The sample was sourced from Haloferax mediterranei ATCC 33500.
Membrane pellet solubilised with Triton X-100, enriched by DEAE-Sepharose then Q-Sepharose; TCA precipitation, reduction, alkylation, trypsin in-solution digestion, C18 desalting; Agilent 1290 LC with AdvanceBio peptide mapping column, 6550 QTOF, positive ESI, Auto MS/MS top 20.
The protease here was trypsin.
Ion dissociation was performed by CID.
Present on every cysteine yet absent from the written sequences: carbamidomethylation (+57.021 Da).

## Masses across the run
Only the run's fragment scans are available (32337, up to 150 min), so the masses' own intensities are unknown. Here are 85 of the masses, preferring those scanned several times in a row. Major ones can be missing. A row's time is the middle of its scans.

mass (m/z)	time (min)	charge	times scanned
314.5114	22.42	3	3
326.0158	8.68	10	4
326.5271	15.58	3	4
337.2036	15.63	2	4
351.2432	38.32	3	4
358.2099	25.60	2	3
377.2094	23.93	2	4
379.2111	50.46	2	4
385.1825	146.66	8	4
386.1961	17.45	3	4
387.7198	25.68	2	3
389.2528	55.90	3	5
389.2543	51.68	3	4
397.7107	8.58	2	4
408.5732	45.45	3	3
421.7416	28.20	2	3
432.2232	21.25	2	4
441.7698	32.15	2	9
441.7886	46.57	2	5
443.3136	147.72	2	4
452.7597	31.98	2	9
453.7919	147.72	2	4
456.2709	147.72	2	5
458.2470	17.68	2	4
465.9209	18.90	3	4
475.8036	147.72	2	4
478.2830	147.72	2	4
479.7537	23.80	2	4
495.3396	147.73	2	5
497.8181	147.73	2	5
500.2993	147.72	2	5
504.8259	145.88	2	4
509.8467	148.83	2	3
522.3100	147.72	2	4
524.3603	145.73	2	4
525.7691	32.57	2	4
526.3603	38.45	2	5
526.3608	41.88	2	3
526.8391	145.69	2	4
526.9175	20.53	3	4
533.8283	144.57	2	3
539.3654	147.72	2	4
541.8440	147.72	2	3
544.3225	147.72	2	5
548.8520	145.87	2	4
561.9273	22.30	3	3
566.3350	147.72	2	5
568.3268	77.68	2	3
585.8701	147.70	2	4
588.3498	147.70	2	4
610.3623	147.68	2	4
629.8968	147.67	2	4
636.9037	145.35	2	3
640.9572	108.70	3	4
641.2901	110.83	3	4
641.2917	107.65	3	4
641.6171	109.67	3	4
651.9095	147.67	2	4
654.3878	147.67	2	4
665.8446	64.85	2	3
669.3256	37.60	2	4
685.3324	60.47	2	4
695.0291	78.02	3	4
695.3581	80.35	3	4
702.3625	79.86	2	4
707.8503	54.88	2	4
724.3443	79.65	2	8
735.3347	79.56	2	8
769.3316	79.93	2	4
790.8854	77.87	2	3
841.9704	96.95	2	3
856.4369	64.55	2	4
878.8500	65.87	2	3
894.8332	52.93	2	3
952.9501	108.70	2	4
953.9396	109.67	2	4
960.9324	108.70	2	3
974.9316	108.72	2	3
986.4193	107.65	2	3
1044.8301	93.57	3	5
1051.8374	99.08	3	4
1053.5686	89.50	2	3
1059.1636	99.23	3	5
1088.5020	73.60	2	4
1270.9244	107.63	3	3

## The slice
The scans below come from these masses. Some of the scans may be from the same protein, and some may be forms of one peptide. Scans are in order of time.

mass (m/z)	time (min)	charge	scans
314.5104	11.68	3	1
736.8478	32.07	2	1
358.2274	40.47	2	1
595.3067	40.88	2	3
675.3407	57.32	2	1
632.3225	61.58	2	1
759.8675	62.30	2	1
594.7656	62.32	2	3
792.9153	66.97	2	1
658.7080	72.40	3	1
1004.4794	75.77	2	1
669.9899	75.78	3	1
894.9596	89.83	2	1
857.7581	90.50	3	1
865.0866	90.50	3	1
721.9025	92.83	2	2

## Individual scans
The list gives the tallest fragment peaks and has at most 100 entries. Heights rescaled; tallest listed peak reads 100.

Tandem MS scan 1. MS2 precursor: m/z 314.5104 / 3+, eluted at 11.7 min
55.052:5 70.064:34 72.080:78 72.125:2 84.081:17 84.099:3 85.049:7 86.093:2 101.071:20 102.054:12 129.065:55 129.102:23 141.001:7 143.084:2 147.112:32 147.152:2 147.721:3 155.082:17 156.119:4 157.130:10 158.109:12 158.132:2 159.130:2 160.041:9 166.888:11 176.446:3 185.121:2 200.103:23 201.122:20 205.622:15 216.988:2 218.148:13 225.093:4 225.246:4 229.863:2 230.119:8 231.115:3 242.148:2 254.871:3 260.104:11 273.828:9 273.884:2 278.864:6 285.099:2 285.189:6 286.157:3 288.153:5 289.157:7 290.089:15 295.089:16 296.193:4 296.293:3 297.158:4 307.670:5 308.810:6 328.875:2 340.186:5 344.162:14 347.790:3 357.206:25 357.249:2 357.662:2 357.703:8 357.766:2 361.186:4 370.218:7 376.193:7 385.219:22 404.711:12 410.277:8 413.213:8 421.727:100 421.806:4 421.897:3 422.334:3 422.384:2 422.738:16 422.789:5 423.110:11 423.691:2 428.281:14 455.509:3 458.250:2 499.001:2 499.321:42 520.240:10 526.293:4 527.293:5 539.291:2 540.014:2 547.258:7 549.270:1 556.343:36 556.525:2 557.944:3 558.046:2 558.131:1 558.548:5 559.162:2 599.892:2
Shortlist: {"VEVRPGER": "less likely"}
From: Cation-transporting ATPase (tpa04, I3R348), if the peptide is right
Annotated peaks:
ion	m/z
y3+	361.186
y5++	307.670
y6++	357.206
y7++	421.727
y3-NH3+	344.162
y7-NH3++	413.213
a2+	201.122
int(EVR)	385.219
Imm-P	70.064
Imm-V	72.080
Imm-E	102.054

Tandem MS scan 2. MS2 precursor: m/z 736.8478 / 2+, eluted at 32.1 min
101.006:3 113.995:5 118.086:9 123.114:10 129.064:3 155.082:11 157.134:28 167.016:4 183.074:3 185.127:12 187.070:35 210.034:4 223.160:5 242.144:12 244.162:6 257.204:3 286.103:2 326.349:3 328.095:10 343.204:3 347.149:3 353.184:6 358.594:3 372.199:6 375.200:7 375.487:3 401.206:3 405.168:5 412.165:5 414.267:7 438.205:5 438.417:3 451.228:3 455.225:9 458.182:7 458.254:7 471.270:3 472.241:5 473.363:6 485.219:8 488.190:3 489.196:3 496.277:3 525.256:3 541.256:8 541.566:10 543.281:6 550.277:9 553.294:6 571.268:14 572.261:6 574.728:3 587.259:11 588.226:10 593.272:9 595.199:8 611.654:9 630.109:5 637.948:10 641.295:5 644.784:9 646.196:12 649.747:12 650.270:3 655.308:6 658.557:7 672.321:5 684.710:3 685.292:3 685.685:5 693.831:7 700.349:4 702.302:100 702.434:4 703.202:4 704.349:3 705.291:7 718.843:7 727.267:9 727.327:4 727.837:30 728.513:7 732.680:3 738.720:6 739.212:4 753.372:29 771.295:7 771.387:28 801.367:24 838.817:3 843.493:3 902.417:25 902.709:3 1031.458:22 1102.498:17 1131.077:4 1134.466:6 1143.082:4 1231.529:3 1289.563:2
Shortlist: {"LAGEAETVPDDAER": "almost certain"}
From: Cation-transporting ATPase (tpa04, I3R348)
Annotated peaks:
ion	m/z
y3+	375.200
y6+	702.302
y7+	801.367
y8+	902.417
y9+	1031.458
y10+	1102.498
y11+	1231.529
y12++	644.784
b2+	185.127
b6+	571.268
b7+	672.321
b8+	771.387
y5-NH3+	588.226
b4-H2O+	353.184
b8-H2O+	753.372
a2+	157.134
parent-H2O++	727.837
int(AG)	129.064
int(GE)	187.070

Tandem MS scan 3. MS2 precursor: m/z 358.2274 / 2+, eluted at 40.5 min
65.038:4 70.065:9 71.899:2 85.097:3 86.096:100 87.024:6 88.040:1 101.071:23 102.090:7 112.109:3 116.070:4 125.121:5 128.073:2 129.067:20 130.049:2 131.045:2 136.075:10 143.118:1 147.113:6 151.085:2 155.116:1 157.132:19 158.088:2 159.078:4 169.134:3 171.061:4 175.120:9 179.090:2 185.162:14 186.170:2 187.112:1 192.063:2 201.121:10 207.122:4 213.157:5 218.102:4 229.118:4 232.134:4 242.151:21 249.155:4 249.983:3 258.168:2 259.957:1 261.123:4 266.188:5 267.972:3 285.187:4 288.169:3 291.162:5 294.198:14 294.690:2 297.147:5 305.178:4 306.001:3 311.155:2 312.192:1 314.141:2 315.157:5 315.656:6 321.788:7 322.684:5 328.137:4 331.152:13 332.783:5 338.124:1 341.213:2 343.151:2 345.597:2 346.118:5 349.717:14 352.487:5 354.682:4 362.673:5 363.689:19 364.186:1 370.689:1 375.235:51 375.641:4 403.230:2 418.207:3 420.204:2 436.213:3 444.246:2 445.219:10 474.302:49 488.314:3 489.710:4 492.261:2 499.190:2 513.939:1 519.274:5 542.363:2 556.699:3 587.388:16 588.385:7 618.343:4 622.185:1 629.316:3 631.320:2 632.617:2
Shortlist: {"GALVSLR": "highly likely"}
From: Cation-transporting ATPase (tpa04, I3R348)
Annotated peaks:
ion	m/z
y1+	175.120
y3+	375.235
y4+	474.302
y5+	587.388
y5++	294.198
b2+	129.067
b3+	242.151
b4+	341.213
y5-H2O++	285.187
a2+	101.071
parent-NH3++	349.717
Imm-L/I	86.096

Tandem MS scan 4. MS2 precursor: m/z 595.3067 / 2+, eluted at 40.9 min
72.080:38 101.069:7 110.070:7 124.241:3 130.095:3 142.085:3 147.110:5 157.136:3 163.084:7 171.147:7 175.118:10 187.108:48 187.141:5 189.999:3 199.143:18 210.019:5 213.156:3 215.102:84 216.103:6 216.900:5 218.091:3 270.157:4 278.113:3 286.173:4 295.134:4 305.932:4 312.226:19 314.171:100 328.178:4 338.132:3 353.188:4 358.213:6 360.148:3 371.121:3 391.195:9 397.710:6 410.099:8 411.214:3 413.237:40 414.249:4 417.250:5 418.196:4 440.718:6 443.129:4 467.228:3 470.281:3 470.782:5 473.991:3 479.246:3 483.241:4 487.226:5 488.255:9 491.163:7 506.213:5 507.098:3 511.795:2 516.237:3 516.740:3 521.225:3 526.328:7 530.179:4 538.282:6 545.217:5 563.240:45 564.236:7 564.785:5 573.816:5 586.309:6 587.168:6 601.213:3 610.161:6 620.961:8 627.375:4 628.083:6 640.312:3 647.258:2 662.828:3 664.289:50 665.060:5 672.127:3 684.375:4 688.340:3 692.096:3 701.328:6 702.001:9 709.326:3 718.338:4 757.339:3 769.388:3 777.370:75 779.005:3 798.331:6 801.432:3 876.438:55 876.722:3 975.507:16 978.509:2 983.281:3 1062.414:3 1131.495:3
Shortlist: {"DVVVLTGDSER": "almost certain"}
From: Cation-transporting ATPase (tpa04, I3R348)
Annotated peaks:
ion	m/z
y1+	175.118
y3+	391.195
y4+	506.213
y5+	563.240
y6+	664.289
y7+	777.370
y8+	876.438
y9+	975.507
y9++	488.255
b2+	215.102
b3+	314.171
b4+	413.237
b5+	526.328
b6+	627.375
y6-NH3+	647.258
y9-H2O++	479.246
a2+	187.108
a3+	286.173
parent-H2O++	586.309
int(VV-CO)	171.147
int(VV)	199.143
int(VVL)	312.226
Imm-V	72.080

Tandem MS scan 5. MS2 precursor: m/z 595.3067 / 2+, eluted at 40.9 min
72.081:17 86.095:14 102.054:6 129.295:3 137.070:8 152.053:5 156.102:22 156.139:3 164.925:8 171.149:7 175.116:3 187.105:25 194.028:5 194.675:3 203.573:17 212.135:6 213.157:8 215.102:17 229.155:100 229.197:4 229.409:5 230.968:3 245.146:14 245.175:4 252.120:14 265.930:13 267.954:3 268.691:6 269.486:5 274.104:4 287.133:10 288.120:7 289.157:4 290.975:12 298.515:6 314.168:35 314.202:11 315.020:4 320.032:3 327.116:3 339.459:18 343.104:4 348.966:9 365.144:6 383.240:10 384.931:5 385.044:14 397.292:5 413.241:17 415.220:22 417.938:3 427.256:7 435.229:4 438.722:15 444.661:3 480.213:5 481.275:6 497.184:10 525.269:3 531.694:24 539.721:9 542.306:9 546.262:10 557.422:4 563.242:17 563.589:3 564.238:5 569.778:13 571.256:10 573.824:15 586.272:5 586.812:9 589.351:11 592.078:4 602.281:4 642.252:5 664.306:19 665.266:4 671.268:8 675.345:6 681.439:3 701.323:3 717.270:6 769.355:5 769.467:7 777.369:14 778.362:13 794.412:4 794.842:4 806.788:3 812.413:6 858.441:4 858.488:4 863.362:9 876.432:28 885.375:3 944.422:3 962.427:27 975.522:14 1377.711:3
Same precursor as scan 4 and at about the same time. Shared peaks include that scan's b2+, b3+, b4+, y1+, y5+, y7+, y8+ and y9+.
Shortlist: {"DVVVLTGDSER": "almost certain"}
From: Cation-transporting ATPase (tpa04, I3R348)
Annotated peaks:
ion	m/z
y1+	175.116
y5+	563.242
y7+	777.369
y8+	876.432
y8++	438.722
y9+	975.522
b2+	215.102
b3+	314.168
b4+	413.241
y2-NH3+	287.133
y8-H2O+	858.441
a2+	187.105
int(TGD)	274.104
Imm-V	72.081
Imm-L/I	86.095
Imm-E	102.054

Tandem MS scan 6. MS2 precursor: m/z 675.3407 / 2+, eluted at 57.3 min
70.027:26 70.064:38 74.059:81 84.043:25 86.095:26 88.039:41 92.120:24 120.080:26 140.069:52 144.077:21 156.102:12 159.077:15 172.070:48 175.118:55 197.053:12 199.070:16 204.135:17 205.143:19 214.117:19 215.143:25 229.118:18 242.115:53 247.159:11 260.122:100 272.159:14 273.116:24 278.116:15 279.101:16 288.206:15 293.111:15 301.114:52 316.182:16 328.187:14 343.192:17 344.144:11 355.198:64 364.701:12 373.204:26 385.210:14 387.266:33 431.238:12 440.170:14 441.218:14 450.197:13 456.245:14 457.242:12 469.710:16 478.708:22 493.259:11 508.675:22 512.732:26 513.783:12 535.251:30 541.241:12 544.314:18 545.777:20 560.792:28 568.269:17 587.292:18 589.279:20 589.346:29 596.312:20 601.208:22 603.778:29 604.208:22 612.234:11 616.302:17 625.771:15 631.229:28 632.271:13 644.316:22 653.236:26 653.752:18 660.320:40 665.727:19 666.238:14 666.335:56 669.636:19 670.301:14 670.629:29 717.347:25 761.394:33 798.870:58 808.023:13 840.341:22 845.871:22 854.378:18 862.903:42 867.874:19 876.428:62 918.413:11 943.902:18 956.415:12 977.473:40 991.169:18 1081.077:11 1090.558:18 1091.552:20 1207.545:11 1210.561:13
Shortlist: {"TGTLTDGDMAVLR": "almost certain"}
From: Cation-transporting ATPase (tpa04, I3R348)
Annotated peaks:
ion	m/z
y1+	175.118
y2+	288.206
y3+	387.266
y5+	589.346
y7+	761.394
y8+	876.428
y9+	977.473
y10+	1090.558
y10++	545.777
y11++	596.312
b2+	159.077
b3+	260.122
b4+	373.204
b6+	589.279
y11-H2O++	587.292
y12-NH3++	616.302
b3-H2O+	242.115
b4-H2O+	355.198
b5-H2O+	456.245
a1+	74.059
parent-H2O++	666.335
int(GTL)	272.159
Imm-L/I	86.095
Imm-D	88.039
y10+ isotope	1091.552

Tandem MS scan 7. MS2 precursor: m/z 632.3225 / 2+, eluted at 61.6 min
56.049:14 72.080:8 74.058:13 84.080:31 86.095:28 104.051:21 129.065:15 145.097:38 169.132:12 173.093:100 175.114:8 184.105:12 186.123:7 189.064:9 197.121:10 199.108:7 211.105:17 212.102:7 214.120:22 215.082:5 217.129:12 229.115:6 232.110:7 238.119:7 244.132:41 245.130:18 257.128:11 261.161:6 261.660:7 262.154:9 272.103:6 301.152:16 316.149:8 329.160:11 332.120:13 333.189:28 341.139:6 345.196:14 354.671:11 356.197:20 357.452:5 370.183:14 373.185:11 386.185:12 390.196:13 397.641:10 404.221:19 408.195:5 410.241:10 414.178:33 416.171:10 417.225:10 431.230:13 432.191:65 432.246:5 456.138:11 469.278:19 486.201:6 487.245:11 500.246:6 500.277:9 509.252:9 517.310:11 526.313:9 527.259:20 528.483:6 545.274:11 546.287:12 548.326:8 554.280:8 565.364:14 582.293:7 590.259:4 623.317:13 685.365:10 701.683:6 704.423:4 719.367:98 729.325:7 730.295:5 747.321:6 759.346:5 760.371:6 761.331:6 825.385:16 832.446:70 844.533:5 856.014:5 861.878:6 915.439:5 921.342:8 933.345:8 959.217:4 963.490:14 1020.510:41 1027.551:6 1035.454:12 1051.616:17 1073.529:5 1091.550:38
Shortlist: {"TAAGMLSDLAASR": "almost certain"}
From: Cation-transporting ATPase (tpa04, I3R348)
Annotated peaks:
ion	m/z
y2+	262.154
y3+	333.189
y4+	404.221
y5+	517.310
y7+	719.367
y8+	832.446
y9+	963.490
y10+	1020.510
y11+	1091.550
y11++	546.287
b2+	173.093
b3+	244.132
b4+	301.152
b5+	432.191
b6+	545.274
b8+	747.321
y5-NH3+	500.277
y11-H2O+	1073.529
b5-H2O+	414.178
b6-H2O+	527.259
b8-H2O+	729.325
a2+	145.097
parent-H2O++	623.317
int(AG)	129.065
int(ML)	245.130
int(LSD)	316.149
Imm-L/I	86.095
Imm-M	104.051

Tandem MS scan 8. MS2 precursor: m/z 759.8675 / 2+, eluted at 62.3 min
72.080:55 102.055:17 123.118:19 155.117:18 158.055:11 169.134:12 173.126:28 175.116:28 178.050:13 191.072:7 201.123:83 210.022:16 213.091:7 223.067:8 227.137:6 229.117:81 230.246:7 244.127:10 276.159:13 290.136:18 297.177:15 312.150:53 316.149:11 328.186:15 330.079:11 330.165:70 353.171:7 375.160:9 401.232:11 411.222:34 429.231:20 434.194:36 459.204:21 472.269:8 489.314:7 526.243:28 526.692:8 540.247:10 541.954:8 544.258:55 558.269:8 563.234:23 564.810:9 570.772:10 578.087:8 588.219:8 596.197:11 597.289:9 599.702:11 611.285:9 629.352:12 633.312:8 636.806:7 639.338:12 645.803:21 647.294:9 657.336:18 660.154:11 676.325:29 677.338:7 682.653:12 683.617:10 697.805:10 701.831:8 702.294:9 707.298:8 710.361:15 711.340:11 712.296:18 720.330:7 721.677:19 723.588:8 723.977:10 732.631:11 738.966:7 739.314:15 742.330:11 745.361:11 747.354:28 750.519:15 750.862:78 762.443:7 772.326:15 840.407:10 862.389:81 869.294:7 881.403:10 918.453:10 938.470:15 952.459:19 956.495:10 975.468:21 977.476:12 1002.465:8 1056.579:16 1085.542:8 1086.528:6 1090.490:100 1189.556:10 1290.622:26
Shortlist: {"VETVDLDALESGDR": "almost certain"}
From: Cation-transporting ATPase (tpa04, I3R348)
Annotated peaks:
ion	m/z
y1+	175.116
y4+	434.194
y5+	563.234
y6+	676.325
y7+	747.354
y8+	862.389
y9+	975.468
y10+	1090.490
y11+	1189.556
y12+	1290.622
y12++	645.803
b2+	229.117
b3+	330.165
b4+	429.231
b5+	544.258
b6+	657.336
b9+	956.495
b10+	1085.542
y12-H2O++	636.806
y13-NH3++	701.831
b3-H2O+	312.150
b4-H2O+	411.222
b5-H2O+	526.243
b6-H2O+	639.338
b9-H2O+	938.470
a2+	201.123
parent-H2O++	750.862
int(TVD)	316.149
int(VDL)	328.186
Imm-V	72.080
Imm-E	102.055

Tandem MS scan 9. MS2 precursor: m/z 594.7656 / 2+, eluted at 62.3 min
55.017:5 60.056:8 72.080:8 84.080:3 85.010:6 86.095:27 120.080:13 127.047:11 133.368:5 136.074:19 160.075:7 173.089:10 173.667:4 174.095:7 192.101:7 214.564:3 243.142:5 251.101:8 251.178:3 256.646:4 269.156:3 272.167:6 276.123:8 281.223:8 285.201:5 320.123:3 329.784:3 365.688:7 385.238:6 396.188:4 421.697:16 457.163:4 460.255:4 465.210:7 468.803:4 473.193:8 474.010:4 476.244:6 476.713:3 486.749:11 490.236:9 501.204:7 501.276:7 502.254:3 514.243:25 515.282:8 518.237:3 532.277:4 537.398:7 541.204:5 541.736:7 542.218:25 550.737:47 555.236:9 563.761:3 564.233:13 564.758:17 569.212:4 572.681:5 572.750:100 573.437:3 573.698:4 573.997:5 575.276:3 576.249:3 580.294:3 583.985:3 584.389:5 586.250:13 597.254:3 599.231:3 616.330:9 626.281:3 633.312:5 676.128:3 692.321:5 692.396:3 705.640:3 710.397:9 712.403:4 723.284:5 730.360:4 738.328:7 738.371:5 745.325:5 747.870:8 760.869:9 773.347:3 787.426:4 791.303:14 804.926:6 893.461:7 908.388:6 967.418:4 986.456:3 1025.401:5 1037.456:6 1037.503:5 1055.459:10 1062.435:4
Shortlist: not identified

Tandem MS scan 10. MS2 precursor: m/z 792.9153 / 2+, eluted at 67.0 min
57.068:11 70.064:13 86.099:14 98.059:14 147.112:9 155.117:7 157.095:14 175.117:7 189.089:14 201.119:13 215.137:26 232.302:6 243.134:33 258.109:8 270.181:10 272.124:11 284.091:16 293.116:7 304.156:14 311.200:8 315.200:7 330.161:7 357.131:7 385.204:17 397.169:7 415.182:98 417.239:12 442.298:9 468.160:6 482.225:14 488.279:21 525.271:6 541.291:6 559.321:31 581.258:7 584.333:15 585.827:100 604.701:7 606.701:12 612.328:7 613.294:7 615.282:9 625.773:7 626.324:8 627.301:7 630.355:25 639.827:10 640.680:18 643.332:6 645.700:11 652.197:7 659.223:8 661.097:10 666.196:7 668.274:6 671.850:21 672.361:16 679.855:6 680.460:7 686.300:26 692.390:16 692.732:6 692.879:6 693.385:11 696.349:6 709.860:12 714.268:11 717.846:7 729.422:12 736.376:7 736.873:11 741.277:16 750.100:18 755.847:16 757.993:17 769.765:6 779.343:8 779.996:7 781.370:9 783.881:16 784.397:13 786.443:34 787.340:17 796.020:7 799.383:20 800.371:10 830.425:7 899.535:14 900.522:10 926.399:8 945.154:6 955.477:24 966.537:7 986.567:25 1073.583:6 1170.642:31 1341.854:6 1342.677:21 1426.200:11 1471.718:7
Shortlist: {"IEGDPSSLGVAAALER": "almost certain"}
From: Cation-transporting ATPase (tpa04, I3R348)
Annotated peaks:
ion	m/z
y1+	175.117
y2+	304.156
y3+	417.239
y4+	488.279
y5+	559.321
y6+	630.355
y7+	729.422
y8+	786.443
y9+	899.535
y10+	986.567
y11+	1073.583
y12+	1170.642
y12++	585.827
y13++	643.332
y14+	1342.677
y14++	671.850
y15+	1471.718
y15++	736.376
b2+	243.134
b4+	415.182
b7+	686.300
b8+	799.383
b10+	955.477
b4-H2O+	397.169
b6-H2O+	581.258
b8-H2O+	781.370
a2+	215.137
parent-NH3++	784.397
int(GV)	157.095
int(LGV)	270.181
int(PSS)	272.124
int(PSSL)	385.204
Imm-P	70.064
Imm-L/I	86.099
y15++ isotope	736.873

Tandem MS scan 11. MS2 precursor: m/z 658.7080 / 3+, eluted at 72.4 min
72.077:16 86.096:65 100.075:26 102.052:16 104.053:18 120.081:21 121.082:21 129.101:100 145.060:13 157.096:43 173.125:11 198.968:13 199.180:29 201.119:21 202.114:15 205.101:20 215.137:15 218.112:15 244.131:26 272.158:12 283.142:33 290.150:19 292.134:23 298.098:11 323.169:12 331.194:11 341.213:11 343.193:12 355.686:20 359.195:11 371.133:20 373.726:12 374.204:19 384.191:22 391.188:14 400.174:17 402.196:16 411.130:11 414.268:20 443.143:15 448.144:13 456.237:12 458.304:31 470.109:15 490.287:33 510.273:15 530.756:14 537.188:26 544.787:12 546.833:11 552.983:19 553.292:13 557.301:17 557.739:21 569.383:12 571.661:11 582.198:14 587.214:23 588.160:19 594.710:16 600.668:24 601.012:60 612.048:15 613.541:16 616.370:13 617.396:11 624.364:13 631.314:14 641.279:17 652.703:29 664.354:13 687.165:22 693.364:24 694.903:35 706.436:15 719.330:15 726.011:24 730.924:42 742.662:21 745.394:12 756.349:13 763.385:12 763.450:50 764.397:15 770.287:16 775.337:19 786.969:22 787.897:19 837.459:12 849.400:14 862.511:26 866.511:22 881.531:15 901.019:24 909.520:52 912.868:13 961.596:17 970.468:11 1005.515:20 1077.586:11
Shortlist: {"GVSGTIAAEQVVVGHPALLR": "highly likely"}
From: Cation-transporting ATPase (tpa04, I3R348)
Annotated peaks:
ion	m/z
y5+	569.383
y6+	706.436
y7+	763.450
y8+	862.511
y9+	961.596
y13++	694.903
y15++	786.969
y18++	909.520
b2+	157.096
b3+	244.131
b5+	402.196
y7-NH3++	373.726
y18-NH3++	901.019
b4-H2O+	283.142
b5-H2O+	384.191
a2+	129.101
a5+	374.204
parent-H2O+++	652.703
int(GTI)	272.158
int(SGTI)	359.195
Imm-L/I	86.096

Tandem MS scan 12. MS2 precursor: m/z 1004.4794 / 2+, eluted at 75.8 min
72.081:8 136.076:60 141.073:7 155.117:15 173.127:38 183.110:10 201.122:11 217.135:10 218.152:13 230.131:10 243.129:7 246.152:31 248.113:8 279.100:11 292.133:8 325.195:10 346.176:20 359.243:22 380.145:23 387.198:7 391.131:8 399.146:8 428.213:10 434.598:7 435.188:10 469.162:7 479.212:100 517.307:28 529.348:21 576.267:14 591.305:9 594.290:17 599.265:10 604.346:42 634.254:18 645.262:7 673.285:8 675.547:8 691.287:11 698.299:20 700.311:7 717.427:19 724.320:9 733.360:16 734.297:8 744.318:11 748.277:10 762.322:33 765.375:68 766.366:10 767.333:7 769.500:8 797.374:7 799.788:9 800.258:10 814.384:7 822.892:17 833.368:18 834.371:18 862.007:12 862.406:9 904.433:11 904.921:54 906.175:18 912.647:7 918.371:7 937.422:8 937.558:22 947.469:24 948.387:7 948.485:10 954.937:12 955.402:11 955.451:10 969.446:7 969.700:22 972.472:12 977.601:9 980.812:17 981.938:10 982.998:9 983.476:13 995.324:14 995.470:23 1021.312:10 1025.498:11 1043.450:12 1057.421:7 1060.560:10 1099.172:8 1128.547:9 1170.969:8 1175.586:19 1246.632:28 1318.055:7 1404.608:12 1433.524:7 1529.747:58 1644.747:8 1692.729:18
Shortlist: {"VTYDPDAADLDDLSGTLAR": "almost certain"}
From: Cation-transporting ATPase (tpa04, I3R348)
Annotated peaks:
ion	m/z
y2+	246.152
y3+	359.243
y5+	517.307
y6+	604.346
y7+	717.427
y9+	947.469
y10+	1060.560
y11+	1175.586
y12+	1246.632
y15+	1529.747
y15++	765.375
y16+	1644.747
y16++	822.892
y17++	904.433
y18++	954.937
b2+	201.122
b4+	479.212
b5+	576.267
b6+	691.287
b7+	762.322
b8+	833.368
b9+	948.387
b13+	1404.608
y16-NH3++	814.384
b2-H2O+	183.110
b3-H2O+	346.176
b6-H2O+	673.285
b7-H2O+	744.318
b10-H2O+	1043.450
a2+	173.127
parent-H2O++	995.470
int(TYD)	380.145
Imm-V	72.081
Imm-Y	136.076
b8+ isotope	834.371

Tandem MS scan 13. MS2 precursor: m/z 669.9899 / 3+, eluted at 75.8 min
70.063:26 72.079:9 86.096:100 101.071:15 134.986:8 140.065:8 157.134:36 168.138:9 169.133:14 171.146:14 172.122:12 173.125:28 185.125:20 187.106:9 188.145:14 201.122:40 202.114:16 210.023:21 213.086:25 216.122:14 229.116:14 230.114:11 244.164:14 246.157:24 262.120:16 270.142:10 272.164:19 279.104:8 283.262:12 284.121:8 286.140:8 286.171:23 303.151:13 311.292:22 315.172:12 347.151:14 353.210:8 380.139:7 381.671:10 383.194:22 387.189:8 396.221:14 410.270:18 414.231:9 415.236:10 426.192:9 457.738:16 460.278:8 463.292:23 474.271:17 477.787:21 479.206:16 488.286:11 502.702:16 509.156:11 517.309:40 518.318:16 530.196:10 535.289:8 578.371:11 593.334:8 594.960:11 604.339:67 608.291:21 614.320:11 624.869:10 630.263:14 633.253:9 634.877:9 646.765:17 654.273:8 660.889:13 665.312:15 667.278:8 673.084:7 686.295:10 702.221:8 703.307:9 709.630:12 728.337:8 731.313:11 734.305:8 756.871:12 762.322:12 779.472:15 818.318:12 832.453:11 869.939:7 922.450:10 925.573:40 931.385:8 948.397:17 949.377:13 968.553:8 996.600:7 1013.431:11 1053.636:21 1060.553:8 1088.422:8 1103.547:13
The same neutral mass as scan 12, at another charge and at about the same time. Shared peaks include that scan's b2+, b4+, b7+, b9+, y2+, y5+, y6+ and y10+.
Shortlist: {"VTYDPDAADLDDLSGTLAR": "highly likely"}
From: Cation-transporting ATPase (tpa04, I3R348)
Annotated peaks:
ion	m/z
y2+	246.157
y5+	517.309
y6+	604.339
y8+	832.453
y10+	1060.553
b2+	201.122
b4+	479.206
b7+	762.322
b9+	948.397
y15-NH3++	756.871
a2+	173.125
int(PDA)	284.121
Imm-P	70.063
Imm-V	72.079
Imm-L/I	86.096

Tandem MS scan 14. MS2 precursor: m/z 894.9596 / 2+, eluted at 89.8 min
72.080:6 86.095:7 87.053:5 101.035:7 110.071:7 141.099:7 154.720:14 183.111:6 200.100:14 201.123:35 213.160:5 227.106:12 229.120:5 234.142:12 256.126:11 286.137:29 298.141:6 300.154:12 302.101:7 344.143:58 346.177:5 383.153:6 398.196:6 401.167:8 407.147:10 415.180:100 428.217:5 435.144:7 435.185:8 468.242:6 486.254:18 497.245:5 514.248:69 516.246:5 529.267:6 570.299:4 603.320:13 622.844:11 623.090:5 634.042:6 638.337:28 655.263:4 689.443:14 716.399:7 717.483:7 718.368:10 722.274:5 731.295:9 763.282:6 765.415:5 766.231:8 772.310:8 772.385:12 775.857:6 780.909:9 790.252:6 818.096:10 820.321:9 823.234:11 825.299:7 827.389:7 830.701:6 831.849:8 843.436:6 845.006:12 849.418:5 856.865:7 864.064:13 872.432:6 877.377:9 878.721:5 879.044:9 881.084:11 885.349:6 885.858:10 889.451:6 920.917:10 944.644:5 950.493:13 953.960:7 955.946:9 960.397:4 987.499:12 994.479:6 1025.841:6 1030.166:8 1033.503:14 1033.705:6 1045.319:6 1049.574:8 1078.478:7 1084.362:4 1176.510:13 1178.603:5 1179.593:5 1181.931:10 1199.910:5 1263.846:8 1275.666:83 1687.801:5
Shortlist: {"DIDAVPEVFSLSAGVNR": "almost certain"}
From: Cation-transporting ATPase (tpa04, I3R348)
Annotated peaks:
ion	m/z
y6+	603.320
y7+	716.399
y9+	950.493
y10+	1049.574
y11+	1178.603
y12+	1275.666
y12++	638.337
y15++	780.909
b2+	229.120
b3+	344.143
b4+	415.180
b5+	514.248
y4-NH3+	428.217
y15-NH3++	772.385
a2+	201.123
a5+	486.254
int(DAV)	286.137
int(IDA)	300.154
Imm-V	72.080
Imm-L/I	86.095

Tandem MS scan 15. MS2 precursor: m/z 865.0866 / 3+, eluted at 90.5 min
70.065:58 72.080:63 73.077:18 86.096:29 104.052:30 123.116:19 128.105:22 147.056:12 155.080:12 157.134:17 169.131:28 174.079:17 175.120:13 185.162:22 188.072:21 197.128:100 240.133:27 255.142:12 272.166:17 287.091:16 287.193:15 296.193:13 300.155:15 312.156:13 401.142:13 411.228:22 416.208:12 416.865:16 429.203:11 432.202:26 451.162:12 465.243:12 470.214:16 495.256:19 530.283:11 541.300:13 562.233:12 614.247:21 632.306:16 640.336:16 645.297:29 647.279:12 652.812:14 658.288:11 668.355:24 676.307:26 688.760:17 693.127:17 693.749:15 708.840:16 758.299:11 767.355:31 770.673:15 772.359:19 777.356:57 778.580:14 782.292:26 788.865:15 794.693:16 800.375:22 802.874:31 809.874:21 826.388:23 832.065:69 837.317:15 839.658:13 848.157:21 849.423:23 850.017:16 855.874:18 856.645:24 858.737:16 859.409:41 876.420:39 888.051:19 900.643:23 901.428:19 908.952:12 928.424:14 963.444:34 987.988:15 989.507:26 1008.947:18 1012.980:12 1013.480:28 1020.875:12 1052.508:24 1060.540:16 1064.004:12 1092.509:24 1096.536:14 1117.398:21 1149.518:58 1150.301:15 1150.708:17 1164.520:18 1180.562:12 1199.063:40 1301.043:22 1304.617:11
Shortlist: {"VPVDGTVAEGTAAVDEALVTGESMPR with a sodium ion in place of a proton (+21.982 Da) (unlocalised)": "about even"}
From: Cation-transporting ATPase (tpa04, I3R348), if the peptide is right
Annotated peaks:
ion	m/z
y1+	175.120
y6+	676.307
y7+	777.356
y8+	876.420
y9+	989.507
y9++	495.256
y10+	1060.540
y12+	1304.617
y12++	652.812
y19++	963.444
y20++	1012.980
y23++	1149.518
y24++	1199.063
y25+++	832.065
b2+	197.128
b3+	296.193
b4+	411.228
b7+	668.355
y2-NH3+	255.142
y6-H2O+	658.288
a2+	169.131
parent-NH3+++	859.409
int(PVD)	312.156
Imm-P	70.065
Imm-V	72.080
Imm-L/I	86.096
Imm-M	104.052
y20++ isotope	1013.480

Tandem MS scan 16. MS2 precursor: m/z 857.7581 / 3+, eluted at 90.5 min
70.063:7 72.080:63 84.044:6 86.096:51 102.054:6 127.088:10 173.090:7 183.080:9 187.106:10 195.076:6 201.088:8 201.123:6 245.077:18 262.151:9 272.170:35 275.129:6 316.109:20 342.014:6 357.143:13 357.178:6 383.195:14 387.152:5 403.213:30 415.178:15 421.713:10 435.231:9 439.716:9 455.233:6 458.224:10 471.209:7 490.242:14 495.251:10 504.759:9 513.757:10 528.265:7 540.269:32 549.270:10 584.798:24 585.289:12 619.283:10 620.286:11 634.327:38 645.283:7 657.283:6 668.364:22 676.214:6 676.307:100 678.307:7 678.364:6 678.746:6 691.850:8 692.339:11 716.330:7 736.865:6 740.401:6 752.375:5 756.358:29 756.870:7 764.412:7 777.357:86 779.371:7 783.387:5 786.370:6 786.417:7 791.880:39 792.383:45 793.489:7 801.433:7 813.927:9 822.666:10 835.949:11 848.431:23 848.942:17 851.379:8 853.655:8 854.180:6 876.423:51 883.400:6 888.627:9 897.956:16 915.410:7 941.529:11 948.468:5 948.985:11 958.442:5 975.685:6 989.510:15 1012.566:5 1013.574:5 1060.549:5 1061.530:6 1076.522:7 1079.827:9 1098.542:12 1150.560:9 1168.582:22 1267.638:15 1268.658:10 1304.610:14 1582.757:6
Shortlist: {"VPVDGTVAEGTAAVDEALVTGESMPR": "highly likely"}
From: Cation-transporting ATPase (tpa04, I3R348)
Annotated peaks:
ion	m/z
y2+	272.170
y3+	403.213
y4+	490.242
y5+	619.283
y6+	676.307
y7+	777.357
y8+	876.423
y9+	989.510
y9++	495.251
y10+	1060.549
y12+	1304.610
y24+++	792.383
b7+	668.364
b13+	1168.582
b14+	1267.638
b17+	1582.757
b13-H2O+	1150.560
int(VAEG)	357.178
Imm-P	70.063
Imm-V	72.080
Imm-E-H2O	84.044
Imm-L/I	86.096
Imm-E	102.054

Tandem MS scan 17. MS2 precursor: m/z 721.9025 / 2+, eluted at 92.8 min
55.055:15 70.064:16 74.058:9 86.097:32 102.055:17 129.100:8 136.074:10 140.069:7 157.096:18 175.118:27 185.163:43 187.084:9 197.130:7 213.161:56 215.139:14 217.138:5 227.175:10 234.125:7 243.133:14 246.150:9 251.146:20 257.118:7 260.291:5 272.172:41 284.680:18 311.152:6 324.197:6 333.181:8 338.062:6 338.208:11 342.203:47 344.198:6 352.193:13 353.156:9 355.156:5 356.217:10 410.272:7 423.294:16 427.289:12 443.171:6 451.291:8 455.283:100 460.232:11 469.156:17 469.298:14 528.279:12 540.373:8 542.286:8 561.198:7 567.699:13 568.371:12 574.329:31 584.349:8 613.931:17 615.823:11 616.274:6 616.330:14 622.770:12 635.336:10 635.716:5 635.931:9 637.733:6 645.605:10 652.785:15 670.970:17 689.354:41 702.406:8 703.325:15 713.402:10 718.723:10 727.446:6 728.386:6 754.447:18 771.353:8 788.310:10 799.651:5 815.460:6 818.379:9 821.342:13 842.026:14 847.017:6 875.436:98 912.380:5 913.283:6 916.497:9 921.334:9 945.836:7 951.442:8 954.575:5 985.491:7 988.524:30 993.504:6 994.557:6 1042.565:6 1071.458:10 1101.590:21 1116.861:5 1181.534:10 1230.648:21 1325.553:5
Shortlist: {"LVELLWDIQSAR": "almost certain"}
From: Cation-transporting ATPase (tpa04, I3R348)
Annotated peaks:
ion	m/z
y1+	175.118
y5+	574.329
y6+	689.354
y7+	875.436
y8+	988.524
y9+	1101.590
y10+	1230.648
y10++	615.823
b2+	213.161
b3+	342.203
b4+	455.283
b5+	568.371
b6+	754.447
b3-H2O+	324.197
a2+	185.163
a4+	427.289
a5+	540.373
parent-NH3++	713.402
int(EL-CO)	215.139
int(LL)	227.175
int(EL)	243.133
int(ELL-H2O)	338.208
int(ELL)	356.217
int(LLWD)	528.279
Imm-L/I	86.097
Imm-E	102.055

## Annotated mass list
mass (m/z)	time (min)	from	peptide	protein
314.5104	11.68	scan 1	VEVRPGER (only a guess)	tpa04, if the peptide is right
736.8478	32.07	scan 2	LAGEAETVPDDAER	tpa04
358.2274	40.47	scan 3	GALVSLR	tpa04
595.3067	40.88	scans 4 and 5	DVVVLTGDSER	tpa04
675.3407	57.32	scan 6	TGTLTDGDMAVLR	tpa04
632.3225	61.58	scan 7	TAAGMLSDLAASR	tpa04
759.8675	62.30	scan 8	VETVDLDALESGDR	tpa04
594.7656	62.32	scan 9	unknown	-
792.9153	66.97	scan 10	IEGDPSSLGVAAALER	tpa04
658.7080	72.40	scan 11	GVSGTIAAEQVVVGHPALLR	tpa04
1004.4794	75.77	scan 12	VTYDPDAADLDDLSGTLAR	tpa04
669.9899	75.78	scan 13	VTYDPDAADLDDLSGTLAR	tpa04
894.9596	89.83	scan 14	DIDAVPEVFSLSAGVNR	tpa04
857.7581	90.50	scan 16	VPVDGTVAEGTAAVDEALVTGESMPR	tpa04
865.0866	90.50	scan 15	VPVDGTVAEGTAAVDEALVTGESMPR, carrying a sodium ion in place of a proton (+21.982 Da) at an undetermined site (only a guess)	tpa04, if the peptide is right
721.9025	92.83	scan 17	LVELLWDIQSAR	tpa04

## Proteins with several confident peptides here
- Scans 2, 3, 4, 5, 6, 7, 8, 10, 11, 12, 13, 14, 16 and 17: 12 peptides of Cation-transporting ATPase (tpa04, I3R348). These scans cover residues 72-85, 126-144, 230-236, 293-305, 325-338, 347-372, 406-417, 514-542, 577-596, 657-667 and 744-760 of its 810 residues. Scans 1 and 15 may belong here too.